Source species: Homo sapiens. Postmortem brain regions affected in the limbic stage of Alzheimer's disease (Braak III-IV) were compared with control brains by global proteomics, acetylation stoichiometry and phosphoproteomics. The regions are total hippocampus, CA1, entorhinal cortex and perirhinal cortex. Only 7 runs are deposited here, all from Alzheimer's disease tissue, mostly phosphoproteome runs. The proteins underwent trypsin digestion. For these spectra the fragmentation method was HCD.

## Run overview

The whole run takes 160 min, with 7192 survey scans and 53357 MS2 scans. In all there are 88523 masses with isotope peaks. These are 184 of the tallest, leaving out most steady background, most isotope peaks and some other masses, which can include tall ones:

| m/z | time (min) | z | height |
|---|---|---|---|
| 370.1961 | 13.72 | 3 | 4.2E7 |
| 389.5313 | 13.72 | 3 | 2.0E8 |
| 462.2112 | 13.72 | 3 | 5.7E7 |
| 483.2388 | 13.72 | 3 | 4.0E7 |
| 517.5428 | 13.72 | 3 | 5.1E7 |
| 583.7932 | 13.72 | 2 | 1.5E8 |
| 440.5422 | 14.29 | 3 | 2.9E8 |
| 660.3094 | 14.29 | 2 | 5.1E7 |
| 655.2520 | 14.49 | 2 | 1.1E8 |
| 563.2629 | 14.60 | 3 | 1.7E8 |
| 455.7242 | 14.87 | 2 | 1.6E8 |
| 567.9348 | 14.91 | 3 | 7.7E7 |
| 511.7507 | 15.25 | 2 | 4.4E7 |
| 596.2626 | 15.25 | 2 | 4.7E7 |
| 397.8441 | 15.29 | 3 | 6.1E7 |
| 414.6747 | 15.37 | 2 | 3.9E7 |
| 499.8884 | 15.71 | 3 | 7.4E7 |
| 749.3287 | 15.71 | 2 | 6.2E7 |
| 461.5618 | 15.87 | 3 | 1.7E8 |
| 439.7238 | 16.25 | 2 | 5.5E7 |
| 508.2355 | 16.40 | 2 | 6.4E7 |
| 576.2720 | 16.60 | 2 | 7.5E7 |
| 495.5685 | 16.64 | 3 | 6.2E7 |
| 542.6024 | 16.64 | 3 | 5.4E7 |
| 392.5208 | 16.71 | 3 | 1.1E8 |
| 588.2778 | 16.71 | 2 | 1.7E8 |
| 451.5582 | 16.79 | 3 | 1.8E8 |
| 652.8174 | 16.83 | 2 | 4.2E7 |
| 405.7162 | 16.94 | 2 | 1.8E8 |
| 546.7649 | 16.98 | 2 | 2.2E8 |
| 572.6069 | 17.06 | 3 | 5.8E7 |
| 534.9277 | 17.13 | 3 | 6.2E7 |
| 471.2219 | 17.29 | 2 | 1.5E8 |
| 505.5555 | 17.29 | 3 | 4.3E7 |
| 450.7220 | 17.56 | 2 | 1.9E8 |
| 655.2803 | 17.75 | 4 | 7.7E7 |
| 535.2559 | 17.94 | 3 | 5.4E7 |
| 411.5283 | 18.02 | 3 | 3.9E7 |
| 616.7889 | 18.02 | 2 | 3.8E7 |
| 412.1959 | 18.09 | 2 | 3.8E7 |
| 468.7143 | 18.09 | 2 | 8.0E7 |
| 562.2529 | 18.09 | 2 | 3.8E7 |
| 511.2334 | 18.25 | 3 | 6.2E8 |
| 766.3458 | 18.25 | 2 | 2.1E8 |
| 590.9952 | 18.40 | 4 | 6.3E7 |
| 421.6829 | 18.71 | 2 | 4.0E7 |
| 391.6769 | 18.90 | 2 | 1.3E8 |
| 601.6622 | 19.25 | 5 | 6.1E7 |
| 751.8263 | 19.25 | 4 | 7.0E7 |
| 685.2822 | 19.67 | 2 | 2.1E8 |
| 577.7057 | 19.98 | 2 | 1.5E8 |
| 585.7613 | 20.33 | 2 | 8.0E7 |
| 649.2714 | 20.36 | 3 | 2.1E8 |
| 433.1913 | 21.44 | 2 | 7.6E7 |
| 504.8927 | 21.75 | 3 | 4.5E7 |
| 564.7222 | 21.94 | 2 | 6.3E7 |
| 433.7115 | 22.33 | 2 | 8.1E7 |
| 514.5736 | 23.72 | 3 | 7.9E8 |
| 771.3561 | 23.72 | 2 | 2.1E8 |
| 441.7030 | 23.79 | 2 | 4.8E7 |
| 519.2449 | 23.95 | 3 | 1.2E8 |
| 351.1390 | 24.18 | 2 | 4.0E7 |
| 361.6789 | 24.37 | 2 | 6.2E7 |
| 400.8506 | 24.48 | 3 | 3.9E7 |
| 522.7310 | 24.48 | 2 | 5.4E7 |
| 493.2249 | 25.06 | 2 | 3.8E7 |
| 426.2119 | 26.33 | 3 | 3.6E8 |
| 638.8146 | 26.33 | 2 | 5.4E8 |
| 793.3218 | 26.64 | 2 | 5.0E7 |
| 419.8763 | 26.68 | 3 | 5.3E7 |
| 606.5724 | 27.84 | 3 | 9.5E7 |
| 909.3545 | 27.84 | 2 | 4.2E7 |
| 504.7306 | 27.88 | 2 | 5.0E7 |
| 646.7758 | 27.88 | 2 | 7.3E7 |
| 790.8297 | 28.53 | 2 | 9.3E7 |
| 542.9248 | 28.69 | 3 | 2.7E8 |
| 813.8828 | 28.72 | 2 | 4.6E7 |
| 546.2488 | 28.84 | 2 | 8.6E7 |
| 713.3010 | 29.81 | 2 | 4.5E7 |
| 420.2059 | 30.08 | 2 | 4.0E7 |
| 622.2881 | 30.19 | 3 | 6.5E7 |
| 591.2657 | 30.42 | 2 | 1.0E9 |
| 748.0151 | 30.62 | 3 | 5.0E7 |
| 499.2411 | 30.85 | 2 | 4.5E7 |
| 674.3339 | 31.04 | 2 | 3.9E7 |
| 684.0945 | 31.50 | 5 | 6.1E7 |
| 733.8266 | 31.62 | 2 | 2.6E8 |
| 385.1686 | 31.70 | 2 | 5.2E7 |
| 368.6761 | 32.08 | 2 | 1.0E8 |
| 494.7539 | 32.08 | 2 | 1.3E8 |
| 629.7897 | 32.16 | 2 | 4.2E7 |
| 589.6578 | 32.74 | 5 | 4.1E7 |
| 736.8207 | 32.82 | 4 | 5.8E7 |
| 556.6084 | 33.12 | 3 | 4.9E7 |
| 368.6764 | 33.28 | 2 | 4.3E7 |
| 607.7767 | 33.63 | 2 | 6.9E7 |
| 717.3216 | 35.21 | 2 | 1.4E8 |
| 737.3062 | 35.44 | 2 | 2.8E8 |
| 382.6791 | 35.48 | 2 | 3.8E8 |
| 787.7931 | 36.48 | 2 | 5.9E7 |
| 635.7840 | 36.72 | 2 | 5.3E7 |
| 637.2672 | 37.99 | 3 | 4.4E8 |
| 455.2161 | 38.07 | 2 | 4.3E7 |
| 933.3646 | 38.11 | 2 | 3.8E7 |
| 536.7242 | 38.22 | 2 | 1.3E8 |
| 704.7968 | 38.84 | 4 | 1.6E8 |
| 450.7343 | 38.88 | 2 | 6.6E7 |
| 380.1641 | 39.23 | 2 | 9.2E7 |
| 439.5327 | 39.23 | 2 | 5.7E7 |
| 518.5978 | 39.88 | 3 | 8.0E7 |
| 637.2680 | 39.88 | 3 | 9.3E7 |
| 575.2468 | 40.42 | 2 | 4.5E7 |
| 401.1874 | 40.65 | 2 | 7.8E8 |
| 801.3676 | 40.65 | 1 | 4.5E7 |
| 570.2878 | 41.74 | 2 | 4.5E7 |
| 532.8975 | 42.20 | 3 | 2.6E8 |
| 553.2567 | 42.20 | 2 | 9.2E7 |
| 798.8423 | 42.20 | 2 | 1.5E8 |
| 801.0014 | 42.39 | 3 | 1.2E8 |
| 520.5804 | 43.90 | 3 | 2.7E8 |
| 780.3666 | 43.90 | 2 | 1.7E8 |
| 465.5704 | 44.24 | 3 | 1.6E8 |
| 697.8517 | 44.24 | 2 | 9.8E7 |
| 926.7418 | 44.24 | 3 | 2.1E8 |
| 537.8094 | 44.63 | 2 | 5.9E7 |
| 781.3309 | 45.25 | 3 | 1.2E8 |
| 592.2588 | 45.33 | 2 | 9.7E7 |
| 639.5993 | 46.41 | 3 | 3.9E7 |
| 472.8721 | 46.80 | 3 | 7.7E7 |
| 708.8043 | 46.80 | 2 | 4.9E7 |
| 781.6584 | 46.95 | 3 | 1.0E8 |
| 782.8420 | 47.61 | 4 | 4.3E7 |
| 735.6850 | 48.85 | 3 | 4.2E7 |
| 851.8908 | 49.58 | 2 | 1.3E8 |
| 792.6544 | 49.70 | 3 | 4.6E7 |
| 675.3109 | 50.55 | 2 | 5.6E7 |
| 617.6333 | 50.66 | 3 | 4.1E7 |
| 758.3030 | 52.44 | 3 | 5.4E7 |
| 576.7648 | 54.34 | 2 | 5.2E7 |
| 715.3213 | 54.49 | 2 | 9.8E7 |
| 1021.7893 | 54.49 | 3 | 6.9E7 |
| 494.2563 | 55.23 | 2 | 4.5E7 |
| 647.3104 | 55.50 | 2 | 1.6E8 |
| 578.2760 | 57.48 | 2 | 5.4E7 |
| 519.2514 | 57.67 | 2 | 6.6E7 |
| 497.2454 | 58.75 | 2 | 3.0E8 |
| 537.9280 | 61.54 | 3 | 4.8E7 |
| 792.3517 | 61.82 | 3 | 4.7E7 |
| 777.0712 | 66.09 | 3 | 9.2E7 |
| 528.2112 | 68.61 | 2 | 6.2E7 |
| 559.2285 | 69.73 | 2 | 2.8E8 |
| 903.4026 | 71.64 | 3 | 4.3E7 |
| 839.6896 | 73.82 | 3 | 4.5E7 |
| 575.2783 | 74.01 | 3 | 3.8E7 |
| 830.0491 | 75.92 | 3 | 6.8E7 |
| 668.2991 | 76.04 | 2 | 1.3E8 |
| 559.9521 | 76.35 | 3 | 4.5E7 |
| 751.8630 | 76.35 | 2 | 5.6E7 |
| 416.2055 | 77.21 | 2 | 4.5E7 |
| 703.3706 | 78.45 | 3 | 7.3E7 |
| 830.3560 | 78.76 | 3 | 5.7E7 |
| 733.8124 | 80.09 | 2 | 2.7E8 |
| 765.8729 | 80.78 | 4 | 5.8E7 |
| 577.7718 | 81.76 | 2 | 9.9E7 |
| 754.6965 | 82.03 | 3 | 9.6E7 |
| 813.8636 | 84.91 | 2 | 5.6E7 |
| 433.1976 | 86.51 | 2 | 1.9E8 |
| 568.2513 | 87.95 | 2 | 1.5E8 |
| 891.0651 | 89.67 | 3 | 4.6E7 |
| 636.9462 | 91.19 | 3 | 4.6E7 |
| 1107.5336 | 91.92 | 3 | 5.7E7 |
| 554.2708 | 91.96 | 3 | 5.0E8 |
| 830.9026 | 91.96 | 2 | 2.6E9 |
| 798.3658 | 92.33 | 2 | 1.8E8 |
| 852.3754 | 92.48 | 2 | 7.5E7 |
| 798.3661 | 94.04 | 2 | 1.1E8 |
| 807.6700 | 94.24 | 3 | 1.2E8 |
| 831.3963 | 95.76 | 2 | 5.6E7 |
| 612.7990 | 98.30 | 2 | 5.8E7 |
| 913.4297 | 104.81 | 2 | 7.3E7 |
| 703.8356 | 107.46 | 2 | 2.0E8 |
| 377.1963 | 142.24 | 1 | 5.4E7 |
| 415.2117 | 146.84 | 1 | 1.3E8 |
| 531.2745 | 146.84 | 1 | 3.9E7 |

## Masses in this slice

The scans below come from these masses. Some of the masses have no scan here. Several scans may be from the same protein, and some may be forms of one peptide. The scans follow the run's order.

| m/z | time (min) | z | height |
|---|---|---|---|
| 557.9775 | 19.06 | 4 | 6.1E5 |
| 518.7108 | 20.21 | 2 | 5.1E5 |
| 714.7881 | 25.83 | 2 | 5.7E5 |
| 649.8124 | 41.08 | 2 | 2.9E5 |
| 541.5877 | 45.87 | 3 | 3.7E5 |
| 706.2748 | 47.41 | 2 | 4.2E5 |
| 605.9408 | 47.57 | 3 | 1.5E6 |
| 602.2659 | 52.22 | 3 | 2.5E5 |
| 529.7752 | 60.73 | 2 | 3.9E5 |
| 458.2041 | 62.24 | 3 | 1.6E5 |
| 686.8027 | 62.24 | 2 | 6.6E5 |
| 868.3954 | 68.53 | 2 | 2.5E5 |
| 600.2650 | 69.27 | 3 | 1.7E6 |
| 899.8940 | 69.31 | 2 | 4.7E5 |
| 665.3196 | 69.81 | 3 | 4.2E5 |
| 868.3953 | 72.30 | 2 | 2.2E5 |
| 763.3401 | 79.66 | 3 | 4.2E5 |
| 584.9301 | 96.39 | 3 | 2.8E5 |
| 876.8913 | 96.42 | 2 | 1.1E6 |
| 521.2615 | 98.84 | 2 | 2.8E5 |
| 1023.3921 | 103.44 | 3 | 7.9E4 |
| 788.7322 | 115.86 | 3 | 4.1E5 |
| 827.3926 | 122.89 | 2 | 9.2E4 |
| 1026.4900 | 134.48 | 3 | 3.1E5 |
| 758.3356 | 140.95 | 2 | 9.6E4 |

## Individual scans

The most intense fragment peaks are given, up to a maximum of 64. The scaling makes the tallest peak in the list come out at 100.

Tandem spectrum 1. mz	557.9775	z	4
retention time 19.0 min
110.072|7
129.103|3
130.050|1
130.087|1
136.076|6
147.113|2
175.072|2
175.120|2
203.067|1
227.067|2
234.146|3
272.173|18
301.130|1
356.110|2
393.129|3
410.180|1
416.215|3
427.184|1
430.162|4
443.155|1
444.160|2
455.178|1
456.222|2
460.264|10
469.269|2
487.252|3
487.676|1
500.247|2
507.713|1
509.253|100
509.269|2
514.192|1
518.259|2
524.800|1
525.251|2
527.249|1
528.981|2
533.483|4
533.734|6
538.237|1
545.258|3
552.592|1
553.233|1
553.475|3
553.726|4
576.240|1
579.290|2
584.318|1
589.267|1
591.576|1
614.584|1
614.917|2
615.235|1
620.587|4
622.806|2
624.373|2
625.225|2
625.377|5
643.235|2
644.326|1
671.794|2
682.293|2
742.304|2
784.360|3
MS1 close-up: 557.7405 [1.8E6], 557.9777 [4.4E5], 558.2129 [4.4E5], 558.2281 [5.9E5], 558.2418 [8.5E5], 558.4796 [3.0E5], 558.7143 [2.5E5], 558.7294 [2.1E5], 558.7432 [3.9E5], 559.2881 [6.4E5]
Ranking:
* DSYHSC(+57.02)HSSVSYHKDS(+79.97)PR, probability 99%
Fragment annotation: 175.120 y1; 272.173 y2; 682.293 y5; 410.180 y6++; 671.794 y11++; 576.240 y14+++; 203.067 b2; 444.160 b7++; 487.676 b8++; 456.222 y4-H3PO4; 584.318 y5-H3PO4; 579.290 y10-H3PO4++; 622.806 y11-H3PO4++; 615.235 b11-H2O++; 175.072 a2; 533.483 precursor-H3PO4++++; 553.475 precursor-H2O++++; 553.726 precursor-NH3++++; 110.072 immonium H; 136.076 immonium Y; 533.734 precursor-H3PO4++++ iso1

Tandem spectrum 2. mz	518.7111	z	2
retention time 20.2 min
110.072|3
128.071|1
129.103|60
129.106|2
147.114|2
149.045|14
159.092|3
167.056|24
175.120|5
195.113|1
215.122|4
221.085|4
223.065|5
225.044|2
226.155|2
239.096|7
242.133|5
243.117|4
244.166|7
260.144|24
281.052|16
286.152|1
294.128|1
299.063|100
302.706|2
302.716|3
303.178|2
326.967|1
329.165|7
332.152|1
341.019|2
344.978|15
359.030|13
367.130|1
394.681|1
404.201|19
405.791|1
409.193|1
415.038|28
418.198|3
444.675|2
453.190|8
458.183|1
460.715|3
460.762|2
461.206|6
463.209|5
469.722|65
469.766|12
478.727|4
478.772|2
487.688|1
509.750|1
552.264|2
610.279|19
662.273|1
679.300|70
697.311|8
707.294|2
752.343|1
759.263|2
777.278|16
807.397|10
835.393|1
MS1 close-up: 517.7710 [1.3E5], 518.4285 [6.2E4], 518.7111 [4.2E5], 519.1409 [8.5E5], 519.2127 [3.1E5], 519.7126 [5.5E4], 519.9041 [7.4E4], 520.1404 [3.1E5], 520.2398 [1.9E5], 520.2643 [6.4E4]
Ranking:
* MKS(+79.97)FC(+57.02)QR, probability 99%
Fragment annotation: 175.120 y1; 303.178 y2; 463.209 y3; 610.279 y4; 777.278 y5; 453.190 y6++; 260.144 b2; 286.152 y2-NH3; 679.300 y5-H3PO4; 759.263 y5-H2O; 807.397 y6-H3PO4; 404.201 y6-H3PO4++; 444.675 y6-NH3++; 242.133 b2-H2O; 243.117 b2-NH3; 329.165 b3-H3PO4; 469.722 precursor-H3PO4++

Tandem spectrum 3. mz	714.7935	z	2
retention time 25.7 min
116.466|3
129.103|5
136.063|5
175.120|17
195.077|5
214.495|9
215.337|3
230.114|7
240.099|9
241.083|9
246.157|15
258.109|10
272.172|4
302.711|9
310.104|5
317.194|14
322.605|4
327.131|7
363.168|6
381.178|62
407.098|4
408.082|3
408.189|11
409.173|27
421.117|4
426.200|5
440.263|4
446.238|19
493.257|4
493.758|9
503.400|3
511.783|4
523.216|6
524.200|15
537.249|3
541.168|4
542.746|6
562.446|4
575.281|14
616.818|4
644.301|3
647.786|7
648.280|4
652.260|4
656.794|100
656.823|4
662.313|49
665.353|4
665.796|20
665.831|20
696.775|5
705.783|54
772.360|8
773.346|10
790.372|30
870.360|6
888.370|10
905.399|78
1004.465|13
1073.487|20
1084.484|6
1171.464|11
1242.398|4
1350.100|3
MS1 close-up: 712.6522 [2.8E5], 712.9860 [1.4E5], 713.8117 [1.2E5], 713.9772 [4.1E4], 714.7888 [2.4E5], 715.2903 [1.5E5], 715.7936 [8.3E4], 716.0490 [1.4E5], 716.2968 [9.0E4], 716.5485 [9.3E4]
Ranking:
* QES(+79.97)VDQSEEAAR, probability 90%
Fragment annotation: 175.120 y1; 246.157 y2; 317.194 y3; 446.238 y4; 575.281 y5; 662.313 y6; 790.372 y7; 905.399 y8; 1004.465 y9; 1171.464 y10; 258.109 b2; 644.301 y6-H2O; 772.360 y7-H2O; 773.346 y7-NH3; 888.370 y8-NH3; 1073.487 y10-H3PO4; 537.249 y10-H3PO4++; 240.099 b2-H2O; 241.083 b2-NH3; 327.131 b3-H3PO4; 407.098 b3-H2O; 408.082 b3-NH3; 426.200 b4-H3PO4; 230.114 a2; 665.796 precursor-H3PO4++; 705.783 precursor-H2O++

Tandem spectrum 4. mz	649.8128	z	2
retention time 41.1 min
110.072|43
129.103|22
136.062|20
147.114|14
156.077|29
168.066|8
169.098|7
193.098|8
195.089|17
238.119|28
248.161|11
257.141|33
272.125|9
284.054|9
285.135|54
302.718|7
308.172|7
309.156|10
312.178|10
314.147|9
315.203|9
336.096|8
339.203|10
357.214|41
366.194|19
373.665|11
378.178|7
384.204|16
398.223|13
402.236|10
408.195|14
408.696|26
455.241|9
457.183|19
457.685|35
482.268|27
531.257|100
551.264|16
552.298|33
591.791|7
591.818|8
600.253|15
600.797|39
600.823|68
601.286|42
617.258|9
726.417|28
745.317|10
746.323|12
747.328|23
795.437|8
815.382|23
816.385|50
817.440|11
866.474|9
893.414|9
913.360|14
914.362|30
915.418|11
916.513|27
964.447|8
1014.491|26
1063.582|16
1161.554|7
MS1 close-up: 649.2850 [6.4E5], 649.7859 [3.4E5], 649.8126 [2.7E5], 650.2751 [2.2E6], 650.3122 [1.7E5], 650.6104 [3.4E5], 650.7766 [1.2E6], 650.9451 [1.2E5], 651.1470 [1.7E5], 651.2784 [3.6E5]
Ranking:
* HFVALS(+79.97)TNTTK, probability 60%
* HFVALSTNT(+79.97)TK, probability 20%
* HFVALST(+79.97)NTTK, probability 15%
Fragment annotation (best match): 147.114 y1; 248.161 y2; 915.418 y8; 1014.491 y9; 1161.554 y10; 285.135 b2; 384.204 b3; 455.241 b4; 129.103 y1-H2O; 817.440 y8-H3PO4; 916.513 y9-H3PO4; 1063.582 y10-H3PO4; 366.194 b3-H2O; 257.141 a2; 600.823 precursor-H3PO4++; 110.072 immonium H

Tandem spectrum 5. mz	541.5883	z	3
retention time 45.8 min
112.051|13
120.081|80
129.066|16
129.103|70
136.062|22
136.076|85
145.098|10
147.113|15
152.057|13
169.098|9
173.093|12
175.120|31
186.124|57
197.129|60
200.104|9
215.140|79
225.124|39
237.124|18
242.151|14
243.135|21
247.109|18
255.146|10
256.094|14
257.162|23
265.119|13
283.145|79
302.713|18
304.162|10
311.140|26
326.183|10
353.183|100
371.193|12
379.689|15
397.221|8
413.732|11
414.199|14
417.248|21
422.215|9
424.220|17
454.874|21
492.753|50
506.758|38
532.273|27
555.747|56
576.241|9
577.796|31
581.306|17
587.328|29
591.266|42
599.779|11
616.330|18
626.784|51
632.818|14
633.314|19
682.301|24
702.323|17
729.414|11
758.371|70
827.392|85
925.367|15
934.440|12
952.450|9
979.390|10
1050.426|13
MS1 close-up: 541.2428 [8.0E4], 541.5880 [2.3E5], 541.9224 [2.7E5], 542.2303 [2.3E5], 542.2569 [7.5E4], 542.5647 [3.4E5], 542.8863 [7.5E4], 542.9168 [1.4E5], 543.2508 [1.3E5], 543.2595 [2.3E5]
Ranking:
* ELQAAGKS(+79.97)PEDLER, probability 99%
Fragment annotation: 175.120 y1; 304.162 y2; 417.248 y3; 532.273 y4; 758.371 y6; 379.689 y6++; 925.367 y7; 555.747 y9++; 591.266 y10++; 626.784 y11++; 243.135 b2; 371.193 b3; 827.392 y7-H3PO4; 414.199 y7-H3PO4++; 506.758 y9-H3PO4++; 577.796 y11-H3PO4++; 682.301 y12-NH3++; 225.124 b2-H2O; 353.183 b3-H2O; 424.220 b4-H2O; 215.140 a2; 129.066 int AG; 186.124 int GK; 200.104 int QA; 242.151 int LQ; 257.162 int AGK

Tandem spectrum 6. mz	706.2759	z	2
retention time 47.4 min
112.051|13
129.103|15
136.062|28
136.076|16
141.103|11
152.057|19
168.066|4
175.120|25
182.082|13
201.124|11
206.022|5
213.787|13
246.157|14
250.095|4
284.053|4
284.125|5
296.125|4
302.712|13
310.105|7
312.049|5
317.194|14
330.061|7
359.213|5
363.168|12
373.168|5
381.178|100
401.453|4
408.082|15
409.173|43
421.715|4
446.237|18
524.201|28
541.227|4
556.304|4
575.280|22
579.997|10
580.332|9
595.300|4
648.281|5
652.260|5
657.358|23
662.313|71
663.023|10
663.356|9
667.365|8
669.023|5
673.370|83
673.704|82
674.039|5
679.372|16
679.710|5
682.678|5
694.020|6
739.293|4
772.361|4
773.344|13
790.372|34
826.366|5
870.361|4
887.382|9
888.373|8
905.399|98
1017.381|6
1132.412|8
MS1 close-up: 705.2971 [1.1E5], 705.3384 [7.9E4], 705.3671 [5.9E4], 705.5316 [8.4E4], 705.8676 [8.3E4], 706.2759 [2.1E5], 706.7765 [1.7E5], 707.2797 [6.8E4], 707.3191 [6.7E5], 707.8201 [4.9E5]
Compared with scan 3, the neutral mass is about 17.04 Da lighter. Recurring here: that scan's y1, y2, y3, y4, y5, y6, y7 and y8.
Ranking:
* (-17.03)-QES(+79.97)VDQSEEAAR, probability 99%
Fragment annotation: 175.120 y1; 246.157 y2; 317.194 y3; 446.237 y4; 575.280 y5; 662.313 y6; 790.372 y7; 905.399 y8; 408.082 b3; 772.361 y7-H2O; 773.344 y7-NH3; 887.382 y8-H2O; 888.373 y8-NH3; 310.105 b3-H3PO4; 409.173 b4-H3PO4; 524.201 b5-H3PO4; 652.260 b6-H3PO4; 739.293 b7-H3PO4

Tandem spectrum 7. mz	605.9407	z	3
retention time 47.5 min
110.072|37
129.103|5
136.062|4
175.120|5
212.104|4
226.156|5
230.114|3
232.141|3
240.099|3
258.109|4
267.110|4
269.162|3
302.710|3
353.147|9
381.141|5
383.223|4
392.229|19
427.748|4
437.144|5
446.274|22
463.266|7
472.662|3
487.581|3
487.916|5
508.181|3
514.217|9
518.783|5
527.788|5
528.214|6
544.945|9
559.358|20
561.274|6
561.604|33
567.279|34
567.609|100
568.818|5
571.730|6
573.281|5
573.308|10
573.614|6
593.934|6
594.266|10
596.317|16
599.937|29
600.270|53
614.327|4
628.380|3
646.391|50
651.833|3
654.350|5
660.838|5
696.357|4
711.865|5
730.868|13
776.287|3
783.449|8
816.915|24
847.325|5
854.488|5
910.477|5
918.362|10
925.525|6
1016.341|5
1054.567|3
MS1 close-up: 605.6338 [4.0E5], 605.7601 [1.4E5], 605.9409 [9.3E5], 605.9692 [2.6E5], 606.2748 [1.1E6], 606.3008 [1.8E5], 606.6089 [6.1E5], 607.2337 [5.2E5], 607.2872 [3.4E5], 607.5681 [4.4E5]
Ranking:
* QES(+79.97)AEHEAAHSLTLGR, probability 99%
Fragment annotation: 175.120 y1; 232.141 y2; 446.274 y4; 559.358 y5; 646.391 y6; 783.449 y7; 392.229 y7++; 854.488 y8; 427.748 y8++; 925.525 y9; 463.266 y9++; 1054.567 y10; 527.788 y10++; 596.317 y11++; 660.838 y12++; 696.357 y13++; 258.109 b2; 628.380 y6-H2O; 383.223 y7-H2O++; 518.783 y10-H2O++; 651.833 y12-H2O++; 730.868 y14-H3PO4++; 240.099 b2-H2O; 437.144 b7-H2O++; 472.662 b8-H2O++; 1016.341 b9-NH3; 508.181 b9-H2O++; 230.114 a2; 573.281 precursor-H3PO4+++; 599.937 precursor-H2O+++; 600.270 precursor-NH3+++; 267.110 int EH; 110.072 immonium H; 573.614 precursor-H3PO4+++ iso1

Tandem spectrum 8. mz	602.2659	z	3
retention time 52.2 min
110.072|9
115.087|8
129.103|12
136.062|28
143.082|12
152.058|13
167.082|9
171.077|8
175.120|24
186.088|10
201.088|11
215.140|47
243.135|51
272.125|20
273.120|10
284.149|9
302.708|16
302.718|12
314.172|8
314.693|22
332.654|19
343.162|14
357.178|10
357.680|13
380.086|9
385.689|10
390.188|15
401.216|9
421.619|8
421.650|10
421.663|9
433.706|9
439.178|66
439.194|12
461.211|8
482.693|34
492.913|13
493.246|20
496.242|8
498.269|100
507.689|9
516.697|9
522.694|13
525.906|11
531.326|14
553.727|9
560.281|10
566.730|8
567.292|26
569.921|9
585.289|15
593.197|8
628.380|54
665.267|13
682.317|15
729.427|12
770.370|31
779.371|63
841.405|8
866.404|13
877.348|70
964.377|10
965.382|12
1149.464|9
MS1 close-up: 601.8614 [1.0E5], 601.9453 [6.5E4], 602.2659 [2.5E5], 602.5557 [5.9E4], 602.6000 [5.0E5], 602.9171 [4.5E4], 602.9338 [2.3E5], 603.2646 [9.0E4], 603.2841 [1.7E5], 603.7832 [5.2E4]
Ranking:
* LEAAEAAGGASPDS(+79.97)PPER, probability 99%
Fragment annotation: 175.120 y1; 401.216 y3; 498.269 y4; 665.267 y5; 877.348 y7; 439.178 y7++; 964.377 y8; 482.693 y8++; 1149.464 y11; 243.135 b2; 314.172 b3; 585.289 b6; 770.370 b9; 841.405 b10; 567.292 y5-H3PO4; 284.149 y5-H3PO4++; 682.317 y6-H3PO4; 779.371 y7-H3PO4; 390.188 y7-H3PO4++; 866.404 y8-H3PO4; 433.706 y8-H3PO4++; 496.242 b5-H2O; 215.140 a2; 115.087 int AA-CO; 143.082 int AA; 186.088 int AGG; 201.088 int EA; 272.125 int EAA; 273.120 int GGAS; 343.162 int AAEA; 380.086 int PDS(+79.97); 965.382 y8 iso1

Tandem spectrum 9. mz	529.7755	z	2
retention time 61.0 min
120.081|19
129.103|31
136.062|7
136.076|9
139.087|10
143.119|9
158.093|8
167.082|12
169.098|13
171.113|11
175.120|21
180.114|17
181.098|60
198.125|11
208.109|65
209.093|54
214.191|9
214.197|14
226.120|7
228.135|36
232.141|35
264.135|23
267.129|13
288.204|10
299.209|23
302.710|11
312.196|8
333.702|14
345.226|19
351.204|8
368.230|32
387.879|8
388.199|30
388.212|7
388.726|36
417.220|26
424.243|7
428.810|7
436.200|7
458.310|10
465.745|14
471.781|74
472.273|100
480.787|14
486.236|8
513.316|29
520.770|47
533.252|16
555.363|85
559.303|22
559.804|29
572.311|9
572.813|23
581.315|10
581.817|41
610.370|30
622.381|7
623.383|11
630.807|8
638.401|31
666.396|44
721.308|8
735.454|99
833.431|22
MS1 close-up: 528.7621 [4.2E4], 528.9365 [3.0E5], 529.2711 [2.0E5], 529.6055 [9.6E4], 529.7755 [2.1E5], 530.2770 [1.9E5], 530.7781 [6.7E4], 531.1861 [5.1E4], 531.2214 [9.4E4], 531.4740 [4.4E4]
Ranking:
* QPPT(+79.97)PLLGR, probability 99%
Fragment annotation: 175.120 y1; 232.141 y2; 345.226 y3; 458.310 y4; 555.363 y5; 833.431 y7; 417.220 y7++; 465.745 y8++; 226.120 b2; 158.093 y1-NH3; 638.401 y6-H3PO4; 735.454 y7-H3PO4; 368.230 y7-H3PO4++; 208.109 b2-H2O; 209.093 b2-NH3; 198.125 a2; 480.787 precursor-H3PO4++; 520.770 precursor-H2O++

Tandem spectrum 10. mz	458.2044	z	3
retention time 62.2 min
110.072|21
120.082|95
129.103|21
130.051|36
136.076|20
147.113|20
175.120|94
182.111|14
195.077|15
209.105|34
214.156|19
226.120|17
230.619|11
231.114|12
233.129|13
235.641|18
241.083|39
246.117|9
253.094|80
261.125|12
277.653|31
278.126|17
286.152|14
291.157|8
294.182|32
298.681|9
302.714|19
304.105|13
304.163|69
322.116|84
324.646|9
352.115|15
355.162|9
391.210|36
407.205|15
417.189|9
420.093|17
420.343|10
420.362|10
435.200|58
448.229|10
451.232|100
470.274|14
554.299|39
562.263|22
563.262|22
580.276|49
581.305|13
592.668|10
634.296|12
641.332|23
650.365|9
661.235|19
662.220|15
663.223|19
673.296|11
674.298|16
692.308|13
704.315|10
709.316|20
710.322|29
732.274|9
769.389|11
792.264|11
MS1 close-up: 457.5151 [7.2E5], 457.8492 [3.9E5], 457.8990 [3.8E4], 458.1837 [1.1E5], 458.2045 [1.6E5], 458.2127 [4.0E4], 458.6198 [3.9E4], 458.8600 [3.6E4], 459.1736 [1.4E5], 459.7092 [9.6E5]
Ranking:
* HAS(+79.97)LDGASPYFK, probability 99%
Fragment annotation: 147.113 y1; 294.182 y2; 554.299 y4; 277.653 y4++; 641.332 y5; 769.389 y7; 209.105 b2; 661.235 b6; 732.274 b7; 129.103 y1-H2O; 278.126 b3-H3PO4; 391.210 b4-H3PO4; 563.262 b6-H3PO4; 322.116 b6-H2O++; 634.296 b7-H3PO4; 110.072 immonium H; 120.082 immonium F; 136.076 immonium Y

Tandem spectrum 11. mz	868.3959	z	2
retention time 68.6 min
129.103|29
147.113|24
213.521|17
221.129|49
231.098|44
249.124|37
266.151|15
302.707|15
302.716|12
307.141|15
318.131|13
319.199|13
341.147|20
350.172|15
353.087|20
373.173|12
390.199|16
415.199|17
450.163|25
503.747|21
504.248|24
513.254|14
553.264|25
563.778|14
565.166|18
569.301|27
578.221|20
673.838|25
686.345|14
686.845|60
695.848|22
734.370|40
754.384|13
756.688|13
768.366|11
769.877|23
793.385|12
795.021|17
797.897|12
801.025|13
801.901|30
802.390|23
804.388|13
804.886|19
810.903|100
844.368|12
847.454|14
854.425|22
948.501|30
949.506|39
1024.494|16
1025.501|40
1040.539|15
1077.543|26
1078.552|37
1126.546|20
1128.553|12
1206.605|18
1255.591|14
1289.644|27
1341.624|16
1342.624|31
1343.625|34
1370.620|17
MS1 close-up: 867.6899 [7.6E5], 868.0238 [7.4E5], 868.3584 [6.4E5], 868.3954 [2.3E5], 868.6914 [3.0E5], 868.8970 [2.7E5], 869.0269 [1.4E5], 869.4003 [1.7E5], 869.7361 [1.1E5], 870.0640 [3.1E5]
Ranking:
* TFTT(+79.97)QETITNAETAK, probability 95%
Fragment annotation: 147.113 y1; 319.199 y3; 734.370 y7; 847.454 y8; 948.501 y9; 1077.543 y10; 249.124 b2; 350.172 b3; 129.103 y1-H2O; 221.129 a2

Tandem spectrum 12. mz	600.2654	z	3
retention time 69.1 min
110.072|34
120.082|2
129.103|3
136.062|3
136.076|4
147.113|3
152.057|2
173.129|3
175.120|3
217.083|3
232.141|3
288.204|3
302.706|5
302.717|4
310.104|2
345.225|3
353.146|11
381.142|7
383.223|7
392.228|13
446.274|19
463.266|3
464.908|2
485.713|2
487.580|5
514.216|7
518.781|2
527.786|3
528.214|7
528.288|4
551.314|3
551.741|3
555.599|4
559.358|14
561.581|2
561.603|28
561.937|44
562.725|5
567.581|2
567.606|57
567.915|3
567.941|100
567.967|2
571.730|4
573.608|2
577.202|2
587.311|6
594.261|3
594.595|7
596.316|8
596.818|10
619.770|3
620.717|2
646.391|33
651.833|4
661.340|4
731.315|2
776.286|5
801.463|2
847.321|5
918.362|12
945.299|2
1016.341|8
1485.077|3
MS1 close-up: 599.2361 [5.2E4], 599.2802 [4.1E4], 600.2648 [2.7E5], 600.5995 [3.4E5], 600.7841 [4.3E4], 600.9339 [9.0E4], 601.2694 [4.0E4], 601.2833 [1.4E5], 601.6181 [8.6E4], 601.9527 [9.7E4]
Compared with scan 7, this peptide measures about 17.03 Da lighter. The peaks in common include scan 7's y2, y4, y5, y6, y7++, y9++, y10++ and y11++.
Ranking:
* (-17.03)-QES(+79.97)AEHEAAHSLTLGR, probability 99%
Fragment annotation: 175.120 y1; 232.141 y2; 345.225 y3; 446.274 y4; 559.358 y5; 646.391 y6; 392.228 y7++; 463.266 y9++; 527.786 y10++; 596.316 y11++; 945.299 b8; 1016.341 b9; 577.202 b10++; 620.717 b11++; 383.223 y7-H2O++; 518.781 y10-H2O++; 587.311 y11-H2O++; 651.833 y12-H2O++; 310.104 b3-H3PO4; 381.142 b4-H3PO4; 776.286 b7-H3PO4; 847.321 b8-H3PO4; 918.362 b9-H3PO4; 528.214 b10-H3PO4++; 571.730 b11-H3PO4++; 567.606 precursor-H3PO4+++; 594.261 precursor-H2O+++; 594.595 precursor-NH3+++; 110.072 immonium H; 528.288 y10++ iso1; 567.941 precursor-H3PO4+++ iso1; 596.818 y11++ iso1

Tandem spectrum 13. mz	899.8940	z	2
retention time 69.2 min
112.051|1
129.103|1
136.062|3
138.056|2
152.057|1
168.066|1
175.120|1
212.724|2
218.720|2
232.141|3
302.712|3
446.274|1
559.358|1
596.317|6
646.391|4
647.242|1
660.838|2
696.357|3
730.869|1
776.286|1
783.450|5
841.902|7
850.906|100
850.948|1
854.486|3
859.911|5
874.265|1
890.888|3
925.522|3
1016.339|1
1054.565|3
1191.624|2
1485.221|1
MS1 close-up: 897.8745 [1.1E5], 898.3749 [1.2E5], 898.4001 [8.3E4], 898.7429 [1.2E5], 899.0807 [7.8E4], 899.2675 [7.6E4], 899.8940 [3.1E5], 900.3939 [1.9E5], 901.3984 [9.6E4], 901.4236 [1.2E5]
The same neutral mass as scan 12, in a different charge state and at about the same time. Shared peaks include scan 12's b9, y1, y2, y4, y5, y6 and y11++.
Ranking:
* (-17.03)-QES(+79.97)AEHEAAHSLTLGR, probability 99%
Fragment annotation: 175.120 y1; 232.141 y2; 446.274 y4; 559.358 y5; 646.391 y6; 783.450 y7; 854.486 y8; 925.522 y9; 1054.565 y10; 1191.624 y11; 596.317 y11++; 660.838 y12++; 696.357 y13++; 874.265 b7; 1016.339 b9; 730.869 y14-H3PO4++; 647.242 b6-H3PO4; 776.286 b7-H3PO4; 850.906 precursor-H3PO4++; 890.888 precursor-H2O++

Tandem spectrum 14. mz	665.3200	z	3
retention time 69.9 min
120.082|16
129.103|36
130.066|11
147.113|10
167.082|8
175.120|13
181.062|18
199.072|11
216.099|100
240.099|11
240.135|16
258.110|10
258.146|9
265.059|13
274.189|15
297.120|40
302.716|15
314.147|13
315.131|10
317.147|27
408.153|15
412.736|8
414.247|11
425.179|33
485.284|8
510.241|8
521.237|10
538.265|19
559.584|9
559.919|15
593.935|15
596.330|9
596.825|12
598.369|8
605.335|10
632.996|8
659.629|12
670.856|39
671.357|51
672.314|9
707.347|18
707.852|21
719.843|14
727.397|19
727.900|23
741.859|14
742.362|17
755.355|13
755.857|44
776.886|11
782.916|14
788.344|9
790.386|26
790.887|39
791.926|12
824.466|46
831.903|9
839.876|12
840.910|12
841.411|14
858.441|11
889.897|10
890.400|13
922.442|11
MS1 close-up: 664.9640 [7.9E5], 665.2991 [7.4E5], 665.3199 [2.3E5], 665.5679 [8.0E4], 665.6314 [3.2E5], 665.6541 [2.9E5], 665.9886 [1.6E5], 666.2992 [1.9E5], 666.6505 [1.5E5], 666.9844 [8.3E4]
Ranking:
* EGQQLMQEKPELAAS(+79.97)VR, probability 98%
Fragment annotation: 175.120 y1; 274.189 y2; 922.442 y8; 719.843 y12++; 315.131 b3; 414.247 y4-H3PO4; 485.284 y5-H3PO4; 598.369 y6-H3PO4; 824.466 y8-H3PO4; 412.736 y8-H3PO4++; 605.335 y11-H3PO4++; 670.856 y12-H3PO4++; 831.903 y14-NH3++; 297.120 b3-H2O; 425.179 b4-H2O; 538.265 b5-H2O; 314.147 int GQQ; 671.357 y12-H3PO4++ iso1

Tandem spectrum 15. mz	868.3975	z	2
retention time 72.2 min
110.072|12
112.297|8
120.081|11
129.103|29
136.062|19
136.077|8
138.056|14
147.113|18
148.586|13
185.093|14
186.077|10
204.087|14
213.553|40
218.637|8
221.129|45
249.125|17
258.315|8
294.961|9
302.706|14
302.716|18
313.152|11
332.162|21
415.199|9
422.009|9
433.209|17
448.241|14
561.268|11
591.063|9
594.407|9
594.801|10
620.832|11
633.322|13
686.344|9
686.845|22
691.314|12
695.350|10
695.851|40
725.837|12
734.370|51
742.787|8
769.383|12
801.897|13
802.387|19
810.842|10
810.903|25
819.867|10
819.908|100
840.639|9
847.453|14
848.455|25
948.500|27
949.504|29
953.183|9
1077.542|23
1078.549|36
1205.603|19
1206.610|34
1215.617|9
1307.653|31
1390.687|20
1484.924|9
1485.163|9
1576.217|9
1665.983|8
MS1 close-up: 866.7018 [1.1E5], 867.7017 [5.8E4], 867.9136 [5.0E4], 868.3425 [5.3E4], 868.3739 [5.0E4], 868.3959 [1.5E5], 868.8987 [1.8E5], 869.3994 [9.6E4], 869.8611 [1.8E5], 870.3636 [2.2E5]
Same precursor as scan 11, but 4 min later. A modification may sit on another residue here, which would move the fragments between the two sites. Shared peaks include scan 11's b2, y1, y7, y8, y9 and y10.
Ranking:
* TFT(+79.97)TQETITNAETAK, probability 70%
* TFTT(+79.97)QETITNAETAK, probability 25%
Fragment annotation (best match): 147.113 y1; 448.241 y4; 633.322 y6; 734.370 y7; 847.453 y8; 948.500 y9; 1077.542 y10; 1205.603 y11; 249.125 b2; 129.103 y1-H2O; 695.350 y13-H3PO4++; 332.162 b3-H3PO4; 433.209 b4-H3PO4; 561.268 b5-H3PO4; 221.129 a2; 120.081 immonium F; 949.504 y9 iso1

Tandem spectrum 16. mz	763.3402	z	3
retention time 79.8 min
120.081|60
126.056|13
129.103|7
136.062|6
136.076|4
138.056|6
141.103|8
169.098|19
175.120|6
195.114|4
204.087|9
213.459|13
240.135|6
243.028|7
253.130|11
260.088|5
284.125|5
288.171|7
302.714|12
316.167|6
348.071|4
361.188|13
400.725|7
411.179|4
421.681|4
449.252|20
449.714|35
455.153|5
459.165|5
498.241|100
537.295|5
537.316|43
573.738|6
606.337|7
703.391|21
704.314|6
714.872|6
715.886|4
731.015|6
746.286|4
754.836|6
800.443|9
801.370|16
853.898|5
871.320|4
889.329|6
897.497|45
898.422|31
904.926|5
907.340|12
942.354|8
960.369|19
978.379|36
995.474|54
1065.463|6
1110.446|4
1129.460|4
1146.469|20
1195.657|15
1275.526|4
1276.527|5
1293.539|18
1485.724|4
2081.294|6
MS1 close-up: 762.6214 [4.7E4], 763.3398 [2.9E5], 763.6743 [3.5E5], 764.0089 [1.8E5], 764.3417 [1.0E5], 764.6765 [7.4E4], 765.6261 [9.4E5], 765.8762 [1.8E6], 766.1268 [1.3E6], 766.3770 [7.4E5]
Ranking:
* SGDSSGSGSGGAAPAFPPPS(+79.97)PPAPR, probability 90%
Fragment annotation: 175.120 y1; 537.316 y5; 704.314 y6; 801.370 y7; 898.422 y8; 449.714 y8++; 995.474 y9; 498.241 y9++; 260.088 b3; 907.340 b12; 978.379 b13; 1146.469 b15; 1293.539 b16; 606.337 y6-H3PO4; 703.391 y7-H3PO4; 800.443 y8-H3PO4; 400.725 y8-H3PO4++; 897.497 y9-H3PO4; 449.252 y9-H3PO4++; 889.329 b12-H2O; 960.369 b13-H2O; 1275.526 b16-H2O; 141.103 int AP-CO; 169.098 int AP; 195.114 int PP; 240.135 int AAP; 316.167 int PAF; 459.165 int PPPS(+79.97); 120.081 immonium F; 1276.527 b16-H2O iso1

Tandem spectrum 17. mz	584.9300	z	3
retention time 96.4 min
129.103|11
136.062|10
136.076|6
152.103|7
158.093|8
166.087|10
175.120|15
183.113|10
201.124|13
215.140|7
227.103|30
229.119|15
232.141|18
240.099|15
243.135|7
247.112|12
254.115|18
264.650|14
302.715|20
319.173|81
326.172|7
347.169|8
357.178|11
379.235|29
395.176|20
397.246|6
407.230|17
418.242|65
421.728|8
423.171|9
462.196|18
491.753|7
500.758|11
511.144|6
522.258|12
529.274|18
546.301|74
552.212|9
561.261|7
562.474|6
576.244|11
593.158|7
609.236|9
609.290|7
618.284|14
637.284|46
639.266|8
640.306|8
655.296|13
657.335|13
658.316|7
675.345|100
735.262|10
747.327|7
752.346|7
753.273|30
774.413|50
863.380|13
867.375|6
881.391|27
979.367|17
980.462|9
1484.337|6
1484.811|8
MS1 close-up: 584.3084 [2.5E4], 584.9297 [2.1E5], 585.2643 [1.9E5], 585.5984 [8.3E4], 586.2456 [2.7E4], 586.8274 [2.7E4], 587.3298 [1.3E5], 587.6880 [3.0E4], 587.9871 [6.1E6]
Ranking:
* ELS(+79.97)LDDPEVEQVSGR, probability 99%
Fragment annotation: 175.120 y1; 232.141 y2; 319.173 y3; 418.242 y4; 546.301 y5; 675.345 y6; 774.413 y7; 500.758 y9++; 243.135 b2; 753.273 b6; 979.367 b8; 158.093 y1-NH3; 529.274 y5-NH3; 264.650 y5-H2O++; 657.335 y6-H2O; 658.316 y6-NH3; 491.753 y9-H2O++; 655.296 b6-H3PO4; 735.262 b6-H2O; 752.346 b7-H3PO4; 881.391 b8-H3PO4; 980.462 b9-H3PO4; 215.140 a2; 201.124 int LD-CO; 227.103 int PE; 229.119 int LD; 326.172 int PEV; 357.178 int VEQ; 511.144 int S(+79.97)LDD

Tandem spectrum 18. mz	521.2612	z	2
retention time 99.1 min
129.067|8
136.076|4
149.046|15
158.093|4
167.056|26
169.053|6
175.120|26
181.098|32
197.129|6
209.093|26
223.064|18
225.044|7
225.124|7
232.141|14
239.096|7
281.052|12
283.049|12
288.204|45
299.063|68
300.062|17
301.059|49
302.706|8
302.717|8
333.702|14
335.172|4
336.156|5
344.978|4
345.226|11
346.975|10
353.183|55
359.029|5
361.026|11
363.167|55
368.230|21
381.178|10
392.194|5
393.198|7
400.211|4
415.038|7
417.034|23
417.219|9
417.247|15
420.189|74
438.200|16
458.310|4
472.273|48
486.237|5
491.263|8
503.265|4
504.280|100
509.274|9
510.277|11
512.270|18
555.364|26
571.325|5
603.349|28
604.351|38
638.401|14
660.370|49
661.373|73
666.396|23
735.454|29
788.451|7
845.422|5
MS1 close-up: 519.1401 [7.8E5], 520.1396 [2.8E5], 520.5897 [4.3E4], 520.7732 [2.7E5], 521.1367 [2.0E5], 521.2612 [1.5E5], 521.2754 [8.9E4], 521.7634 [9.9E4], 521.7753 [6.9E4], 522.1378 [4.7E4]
Compared with scan 9, the neutral mass is about 17.03 Da lighter. Recurring here: scan 9's y1, y2, y3, y4, y5 and y7++. Moved by the same mass: that scan's b2 to 209.093.
Ranking:
* (-17.03)-QPPT(+79.97)PLLGR, probability 99%
Fragment annotation: 175.120 y1; 232.141 y2; 345.226 y3; 458.310 y4; 555.364 y5; 417.219 y7++; 209.093 b2; 158.093 y1-NH3; 638.401 y6-H3PO4; 735.454 y7-H3PO4; 368.230 y7-H3PO4++; 486.237 b5-H3PO4; 181.098 a2; 472.273 precursor-H3PO4++

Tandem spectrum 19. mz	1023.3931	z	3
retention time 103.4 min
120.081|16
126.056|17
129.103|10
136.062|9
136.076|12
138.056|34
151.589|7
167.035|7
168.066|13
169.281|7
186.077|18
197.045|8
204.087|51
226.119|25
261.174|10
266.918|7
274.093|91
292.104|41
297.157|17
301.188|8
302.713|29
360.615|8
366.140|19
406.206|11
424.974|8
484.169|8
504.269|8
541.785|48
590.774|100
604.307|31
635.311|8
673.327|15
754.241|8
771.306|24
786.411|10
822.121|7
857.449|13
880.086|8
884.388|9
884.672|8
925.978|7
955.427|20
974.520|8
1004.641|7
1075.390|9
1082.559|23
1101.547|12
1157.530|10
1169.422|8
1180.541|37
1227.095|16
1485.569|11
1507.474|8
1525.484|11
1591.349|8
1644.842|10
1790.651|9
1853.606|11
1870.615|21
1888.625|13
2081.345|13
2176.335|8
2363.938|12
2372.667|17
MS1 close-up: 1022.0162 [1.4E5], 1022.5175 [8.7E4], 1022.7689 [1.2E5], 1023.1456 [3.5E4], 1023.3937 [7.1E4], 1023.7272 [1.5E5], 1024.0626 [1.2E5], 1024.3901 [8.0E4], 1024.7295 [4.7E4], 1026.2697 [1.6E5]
Ranking:
* ESYS(+79.97)DSMHSYEEFSEPQALS(+79.97)PTGSSR, probability 35%
* ES(+79.97)YSDSMHSYEEFSEPQALS(+79.97)PTGSSR, probability 30%
* ESYSDS(+79.97)MHSYEEFSEPQALS(+79.97)PTGSSR, probability 15%
* ESYSDSMHS(+79.97)YEEFSEPQALS(+79.97)PTGSSR, probability 10%
Fragment annotation (best match): 406.206 y4; 604.307 y6; 771.306 y7; 884.388 y8; 955.427 y9; 1180.541 y11; 590.774 y11++; 1525.484 b12; 1888.625 b15; 673.327 y7-H3PO4; 786.411 y8-H3PO4; 857.449 y9-H3PO4; 1082.559 y11-H3PO4; 541.785 y11-H3PO4++; 1169.422 b10-H3PO4; 1507.474 b12-H2O; 754.241 b12-H2O++; 1790.651 b15-H3PO4; 1870.615 b15-H2O; 226.119 int PQ; 297.157 int PQA; 120.081 immonium F; 136.076 immonium Y

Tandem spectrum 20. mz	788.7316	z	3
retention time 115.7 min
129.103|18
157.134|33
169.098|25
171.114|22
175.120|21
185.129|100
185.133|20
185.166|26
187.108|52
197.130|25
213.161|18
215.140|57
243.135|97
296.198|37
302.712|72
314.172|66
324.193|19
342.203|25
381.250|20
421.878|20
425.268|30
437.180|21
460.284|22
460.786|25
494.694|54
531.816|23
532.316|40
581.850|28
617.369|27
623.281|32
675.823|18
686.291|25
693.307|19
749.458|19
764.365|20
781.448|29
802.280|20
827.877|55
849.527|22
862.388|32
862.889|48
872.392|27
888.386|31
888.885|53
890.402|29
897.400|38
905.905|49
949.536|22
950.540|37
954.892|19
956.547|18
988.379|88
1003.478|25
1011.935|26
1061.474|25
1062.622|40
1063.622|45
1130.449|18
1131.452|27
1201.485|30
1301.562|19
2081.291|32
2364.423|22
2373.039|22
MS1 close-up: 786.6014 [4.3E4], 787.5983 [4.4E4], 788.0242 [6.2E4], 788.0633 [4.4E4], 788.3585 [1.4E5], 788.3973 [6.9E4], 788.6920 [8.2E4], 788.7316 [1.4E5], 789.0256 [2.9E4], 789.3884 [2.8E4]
Ranking:
* LAEPVVATPALVAAAPTS(+79.97)PDHSPA selected as M+2, probability 75%
* LAEPVVATPALVAAAPT(+79.97)SPDHSPA selected as M+2, probability 10%
Fragment annotation (best match): 187.108 y2; 623.281 y6; 988.379 y9; 494.694 y9++; 1130.449 y11; 1201.485 y12; 185.129 b2; 314.172 b3; 781.448 b8; 949.536 b10; 1062.622 b11; 169.098 y2-H2O; 890.402 y9-H3PO4; 157.134 a2; 296.198 int PVV; 381.250 int PALV; 437.180 int PDHS; 950.540 b10 iso1; 1063.622 b11 iso1; 1131.452 y11 iso1

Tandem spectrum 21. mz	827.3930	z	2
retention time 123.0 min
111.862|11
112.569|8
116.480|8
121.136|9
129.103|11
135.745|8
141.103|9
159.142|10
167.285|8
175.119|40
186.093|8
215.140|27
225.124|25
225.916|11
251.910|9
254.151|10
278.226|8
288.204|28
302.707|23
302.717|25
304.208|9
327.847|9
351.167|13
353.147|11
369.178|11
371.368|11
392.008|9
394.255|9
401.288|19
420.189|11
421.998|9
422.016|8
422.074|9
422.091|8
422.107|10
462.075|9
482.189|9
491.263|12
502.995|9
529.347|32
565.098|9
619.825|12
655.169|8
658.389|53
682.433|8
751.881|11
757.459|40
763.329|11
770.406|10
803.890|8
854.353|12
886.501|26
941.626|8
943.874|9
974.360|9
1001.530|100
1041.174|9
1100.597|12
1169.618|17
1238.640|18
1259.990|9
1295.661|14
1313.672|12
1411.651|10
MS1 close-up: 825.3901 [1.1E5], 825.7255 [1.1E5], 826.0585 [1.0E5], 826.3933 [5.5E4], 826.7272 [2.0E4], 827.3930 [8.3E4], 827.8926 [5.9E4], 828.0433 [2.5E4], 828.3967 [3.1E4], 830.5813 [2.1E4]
Ranking:
* ELGSS(+79.97)VDEVEQLIR, probability 85%
* ELGS(+79.97)SVDEVEQLIR, probability 10%
Fragment annotation (best match): 175.119 y1; 288.204 y2; 401.288 y3; 529.347 y4; 658.389 y5; 757.459 y6; 886.501 y7; 1001.530 y8; 1100.597 y9; 1411.651 y12; 1169.618 y10-H3PO4; 1313.672 y12-H3PO4; 225.124 b2-H2O; 369.178 b4-H2O; 215.140 a2

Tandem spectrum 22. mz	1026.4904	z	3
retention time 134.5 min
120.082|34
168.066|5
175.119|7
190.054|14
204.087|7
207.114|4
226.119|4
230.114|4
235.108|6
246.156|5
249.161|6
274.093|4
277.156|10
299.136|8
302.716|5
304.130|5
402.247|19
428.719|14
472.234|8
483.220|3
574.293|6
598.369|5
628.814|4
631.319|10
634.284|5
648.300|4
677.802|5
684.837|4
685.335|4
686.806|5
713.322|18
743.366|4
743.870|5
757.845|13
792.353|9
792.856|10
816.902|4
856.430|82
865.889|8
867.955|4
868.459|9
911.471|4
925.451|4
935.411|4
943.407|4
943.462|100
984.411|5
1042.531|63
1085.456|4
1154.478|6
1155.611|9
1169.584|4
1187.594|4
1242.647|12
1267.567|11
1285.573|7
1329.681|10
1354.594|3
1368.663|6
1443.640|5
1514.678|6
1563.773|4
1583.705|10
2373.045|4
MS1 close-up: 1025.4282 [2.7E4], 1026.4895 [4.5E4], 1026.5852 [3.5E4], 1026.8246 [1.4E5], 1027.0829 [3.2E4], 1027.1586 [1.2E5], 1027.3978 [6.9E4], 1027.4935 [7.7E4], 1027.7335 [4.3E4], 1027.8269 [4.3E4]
Ranking:
* IYIDS(+79.97)PTNTSISAASFSSLVSPQGGDGVAR, probability 90%
* IY(+79.97)IDSPTNTSISAASFSSLVSPQGGDGVAR, probability 5%
Fragment annotation (best match): 175.119 y1; 246.156 y2; 402.247 y4; 574.293 y6; 631.319 y7; 856.430 y9; 428.719 y9++; 943.462 y10; 472.234 y10++; 1042.531 y11; 1155.611 y12; 1242.647 y13; 1329.681 y14; 1563.773 y16; 277.156 b2; 984.411 b8; 1085.456 b9; 1285.573 b11; 1443.640 b13; 1514.678 b14; 925.451 y10-H2O; 1154.478 b10-H2O; 1187.594 b11-H3PO4; 1267.567 b11-H2O; 1354.594 b12-H2O; 1583.705 b15-H2O; 249.161 a2; 207.114 int SF-CO; 226.119 int PQ; 230.114 int SAA; 235.108 int SF; 120.082 immonium F

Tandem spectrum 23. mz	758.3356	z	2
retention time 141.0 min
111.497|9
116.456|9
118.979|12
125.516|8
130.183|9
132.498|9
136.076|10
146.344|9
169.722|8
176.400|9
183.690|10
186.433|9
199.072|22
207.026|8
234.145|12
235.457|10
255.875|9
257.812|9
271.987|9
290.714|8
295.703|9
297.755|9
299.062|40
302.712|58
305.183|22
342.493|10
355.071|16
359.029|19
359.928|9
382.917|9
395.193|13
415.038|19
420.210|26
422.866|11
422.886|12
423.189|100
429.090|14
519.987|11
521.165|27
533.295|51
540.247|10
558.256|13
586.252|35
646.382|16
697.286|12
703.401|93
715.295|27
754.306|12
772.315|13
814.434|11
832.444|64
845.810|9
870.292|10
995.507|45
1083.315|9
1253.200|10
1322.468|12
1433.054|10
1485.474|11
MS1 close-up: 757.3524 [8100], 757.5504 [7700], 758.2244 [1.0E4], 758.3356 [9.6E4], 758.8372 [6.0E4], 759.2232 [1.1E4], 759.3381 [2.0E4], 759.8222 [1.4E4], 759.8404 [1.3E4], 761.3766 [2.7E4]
Ranking:
* (-17.03)-QLS(+79.97)EYEGILDASK, probability 99%
Fragment annotation: 234.145 y2; 305.183 y3; 420.210 y4; 533.295 y5; 646.382 y6; 703.401 y7; 832.444 y8; 995.507 y9; 521.165 b4; 870.292 b7; 814.434 y8-H2O; 423.189 b4-H3PO4; 586.252 b5-H3PO4; 715.295 b6-H3PO4; 772.315 b7-H3PO4; 136.076 immonium Y

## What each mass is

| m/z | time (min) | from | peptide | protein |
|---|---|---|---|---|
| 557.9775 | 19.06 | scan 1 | DSYHSC(+57.02)HSSVSYHKDS(+79.97)PR | UNC13A |
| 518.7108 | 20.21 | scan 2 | MKS(+79.97)FC(+57.02)QR | GPI |
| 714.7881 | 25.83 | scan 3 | QES(+79.97)VDQSEEAAR | SPTBN4 |
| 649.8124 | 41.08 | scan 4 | HFVALS(+79.97)TNTTK (site uncertain) | GPI |
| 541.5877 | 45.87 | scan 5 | ELQAAGKS(+79.97)PEDLER | GPI |
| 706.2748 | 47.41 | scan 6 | (-17.03)-QES(+79.97)VDQSEEAAR | SPTBN4 |
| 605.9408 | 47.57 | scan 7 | QES(+79.97)AEHEAAHSLTLGR | SPTBN4 |
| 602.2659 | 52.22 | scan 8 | LEAAEAAGGASPDS(+79.97)PPER | CBARP |
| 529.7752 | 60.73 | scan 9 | QPPT(+79.97)PLLGR | SPTBN4 |
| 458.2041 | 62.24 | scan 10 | HAS(+79.97)LDGASPYFK | CBARP |
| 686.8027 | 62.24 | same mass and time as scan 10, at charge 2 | HAS(+79.97)LDGASPYFK | CBARP |
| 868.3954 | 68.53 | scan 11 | TFTT(+79.97)QETITNAETAK | GPI |
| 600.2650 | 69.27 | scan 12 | (-17.03)-QES(+79.97)AEHEAAHSLTLGR | SPTBN4 |
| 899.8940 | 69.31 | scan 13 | (-17.03)-QES(+79.97)AEHEAAHSLTLGR | SPTBN4 |
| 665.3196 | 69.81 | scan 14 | EGQQLMQEKPELAAS(+79.97)VR | SPTBN4 |
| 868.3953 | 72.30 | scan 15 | TFT(+79.97)TQETITNAETAK (site uncertain) | GPI |
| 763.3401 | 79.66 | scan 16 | SGDSSGSGSGGAAPAFPPPS(+79.97)PPAPR | CBARP |
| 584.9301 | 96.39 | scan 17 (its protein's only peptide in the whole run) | ELS(+79.97)LDDPEVEQVSGR | AARSD1 (rests on one peptide) |
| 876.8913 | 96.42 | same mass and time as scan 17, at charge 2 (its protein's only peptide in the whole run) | ELS(+79.97)LDDPEVEQVSGR | AARSD1 (rests on one peptide) |
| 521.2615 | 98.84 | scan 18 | (-17.03)-QPPT(+79.97)PLLGR | SPTBN4 |
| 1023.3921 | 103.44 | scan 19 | ESYS(+79.97)DSMHSYEEFSEPQALS(+79.97)PTGSSR (site uncertain) | UNC13A |
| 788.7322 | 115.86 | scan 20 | LAEPVVATPALVAAAPTS(+79.97)PDHSPA selected as M+2 (site uncertain) | CBARP |
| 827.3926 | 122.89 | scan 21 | ELGSS(+79.97)VDEVEQLIR (site uncertain) | SPTBN4 |
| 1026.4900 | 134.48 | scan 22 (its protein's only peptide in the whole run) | IYIDS(+79.97)PTNTSISAASFSSLVSPQGGDGVAR (site uncertain) | SMPD3 (rests on one peptide) |
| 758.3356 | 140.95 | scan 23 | (-17.03)-QLS(+79.97)EYEGILDASK | SSH1 |

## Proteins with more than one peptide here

- Scans 1 and 19: 2 peptides of Protein unc-13 homolog A (UNC13A, Q9UPW8). These scans cover residues 237-262 and 299-316 of its 1703 residues.
- Scans 2, 4, 5, 11 and 15: 4 peptides of Glucose-6-phosphate isomerase (GPI, P06744). These scans cover residues 129-135, 212-226, 242-252 and 448-461 of its 558 residues.
- Scans 3, 6, 7, 9, 12, 13, 14, 18 and 21: 5 peptides of Spectrin beta chain, non-erythrocytic 4 (SPTBN4, Q9H254). These scans cover residues 1366-1382, 2075-2088, 2123-2131, 2252-2263 and 2270-2285 of its 2564 residues.
- Scans 8, 10, 16 and 20: 4 peptides of Voltage-dependent calcium channel beta subunit-associated regulatory protein (CBARP, Q8N350). These scans cover residues 297-308, 386-403, 465-489 and 682-705 of its 705 residues.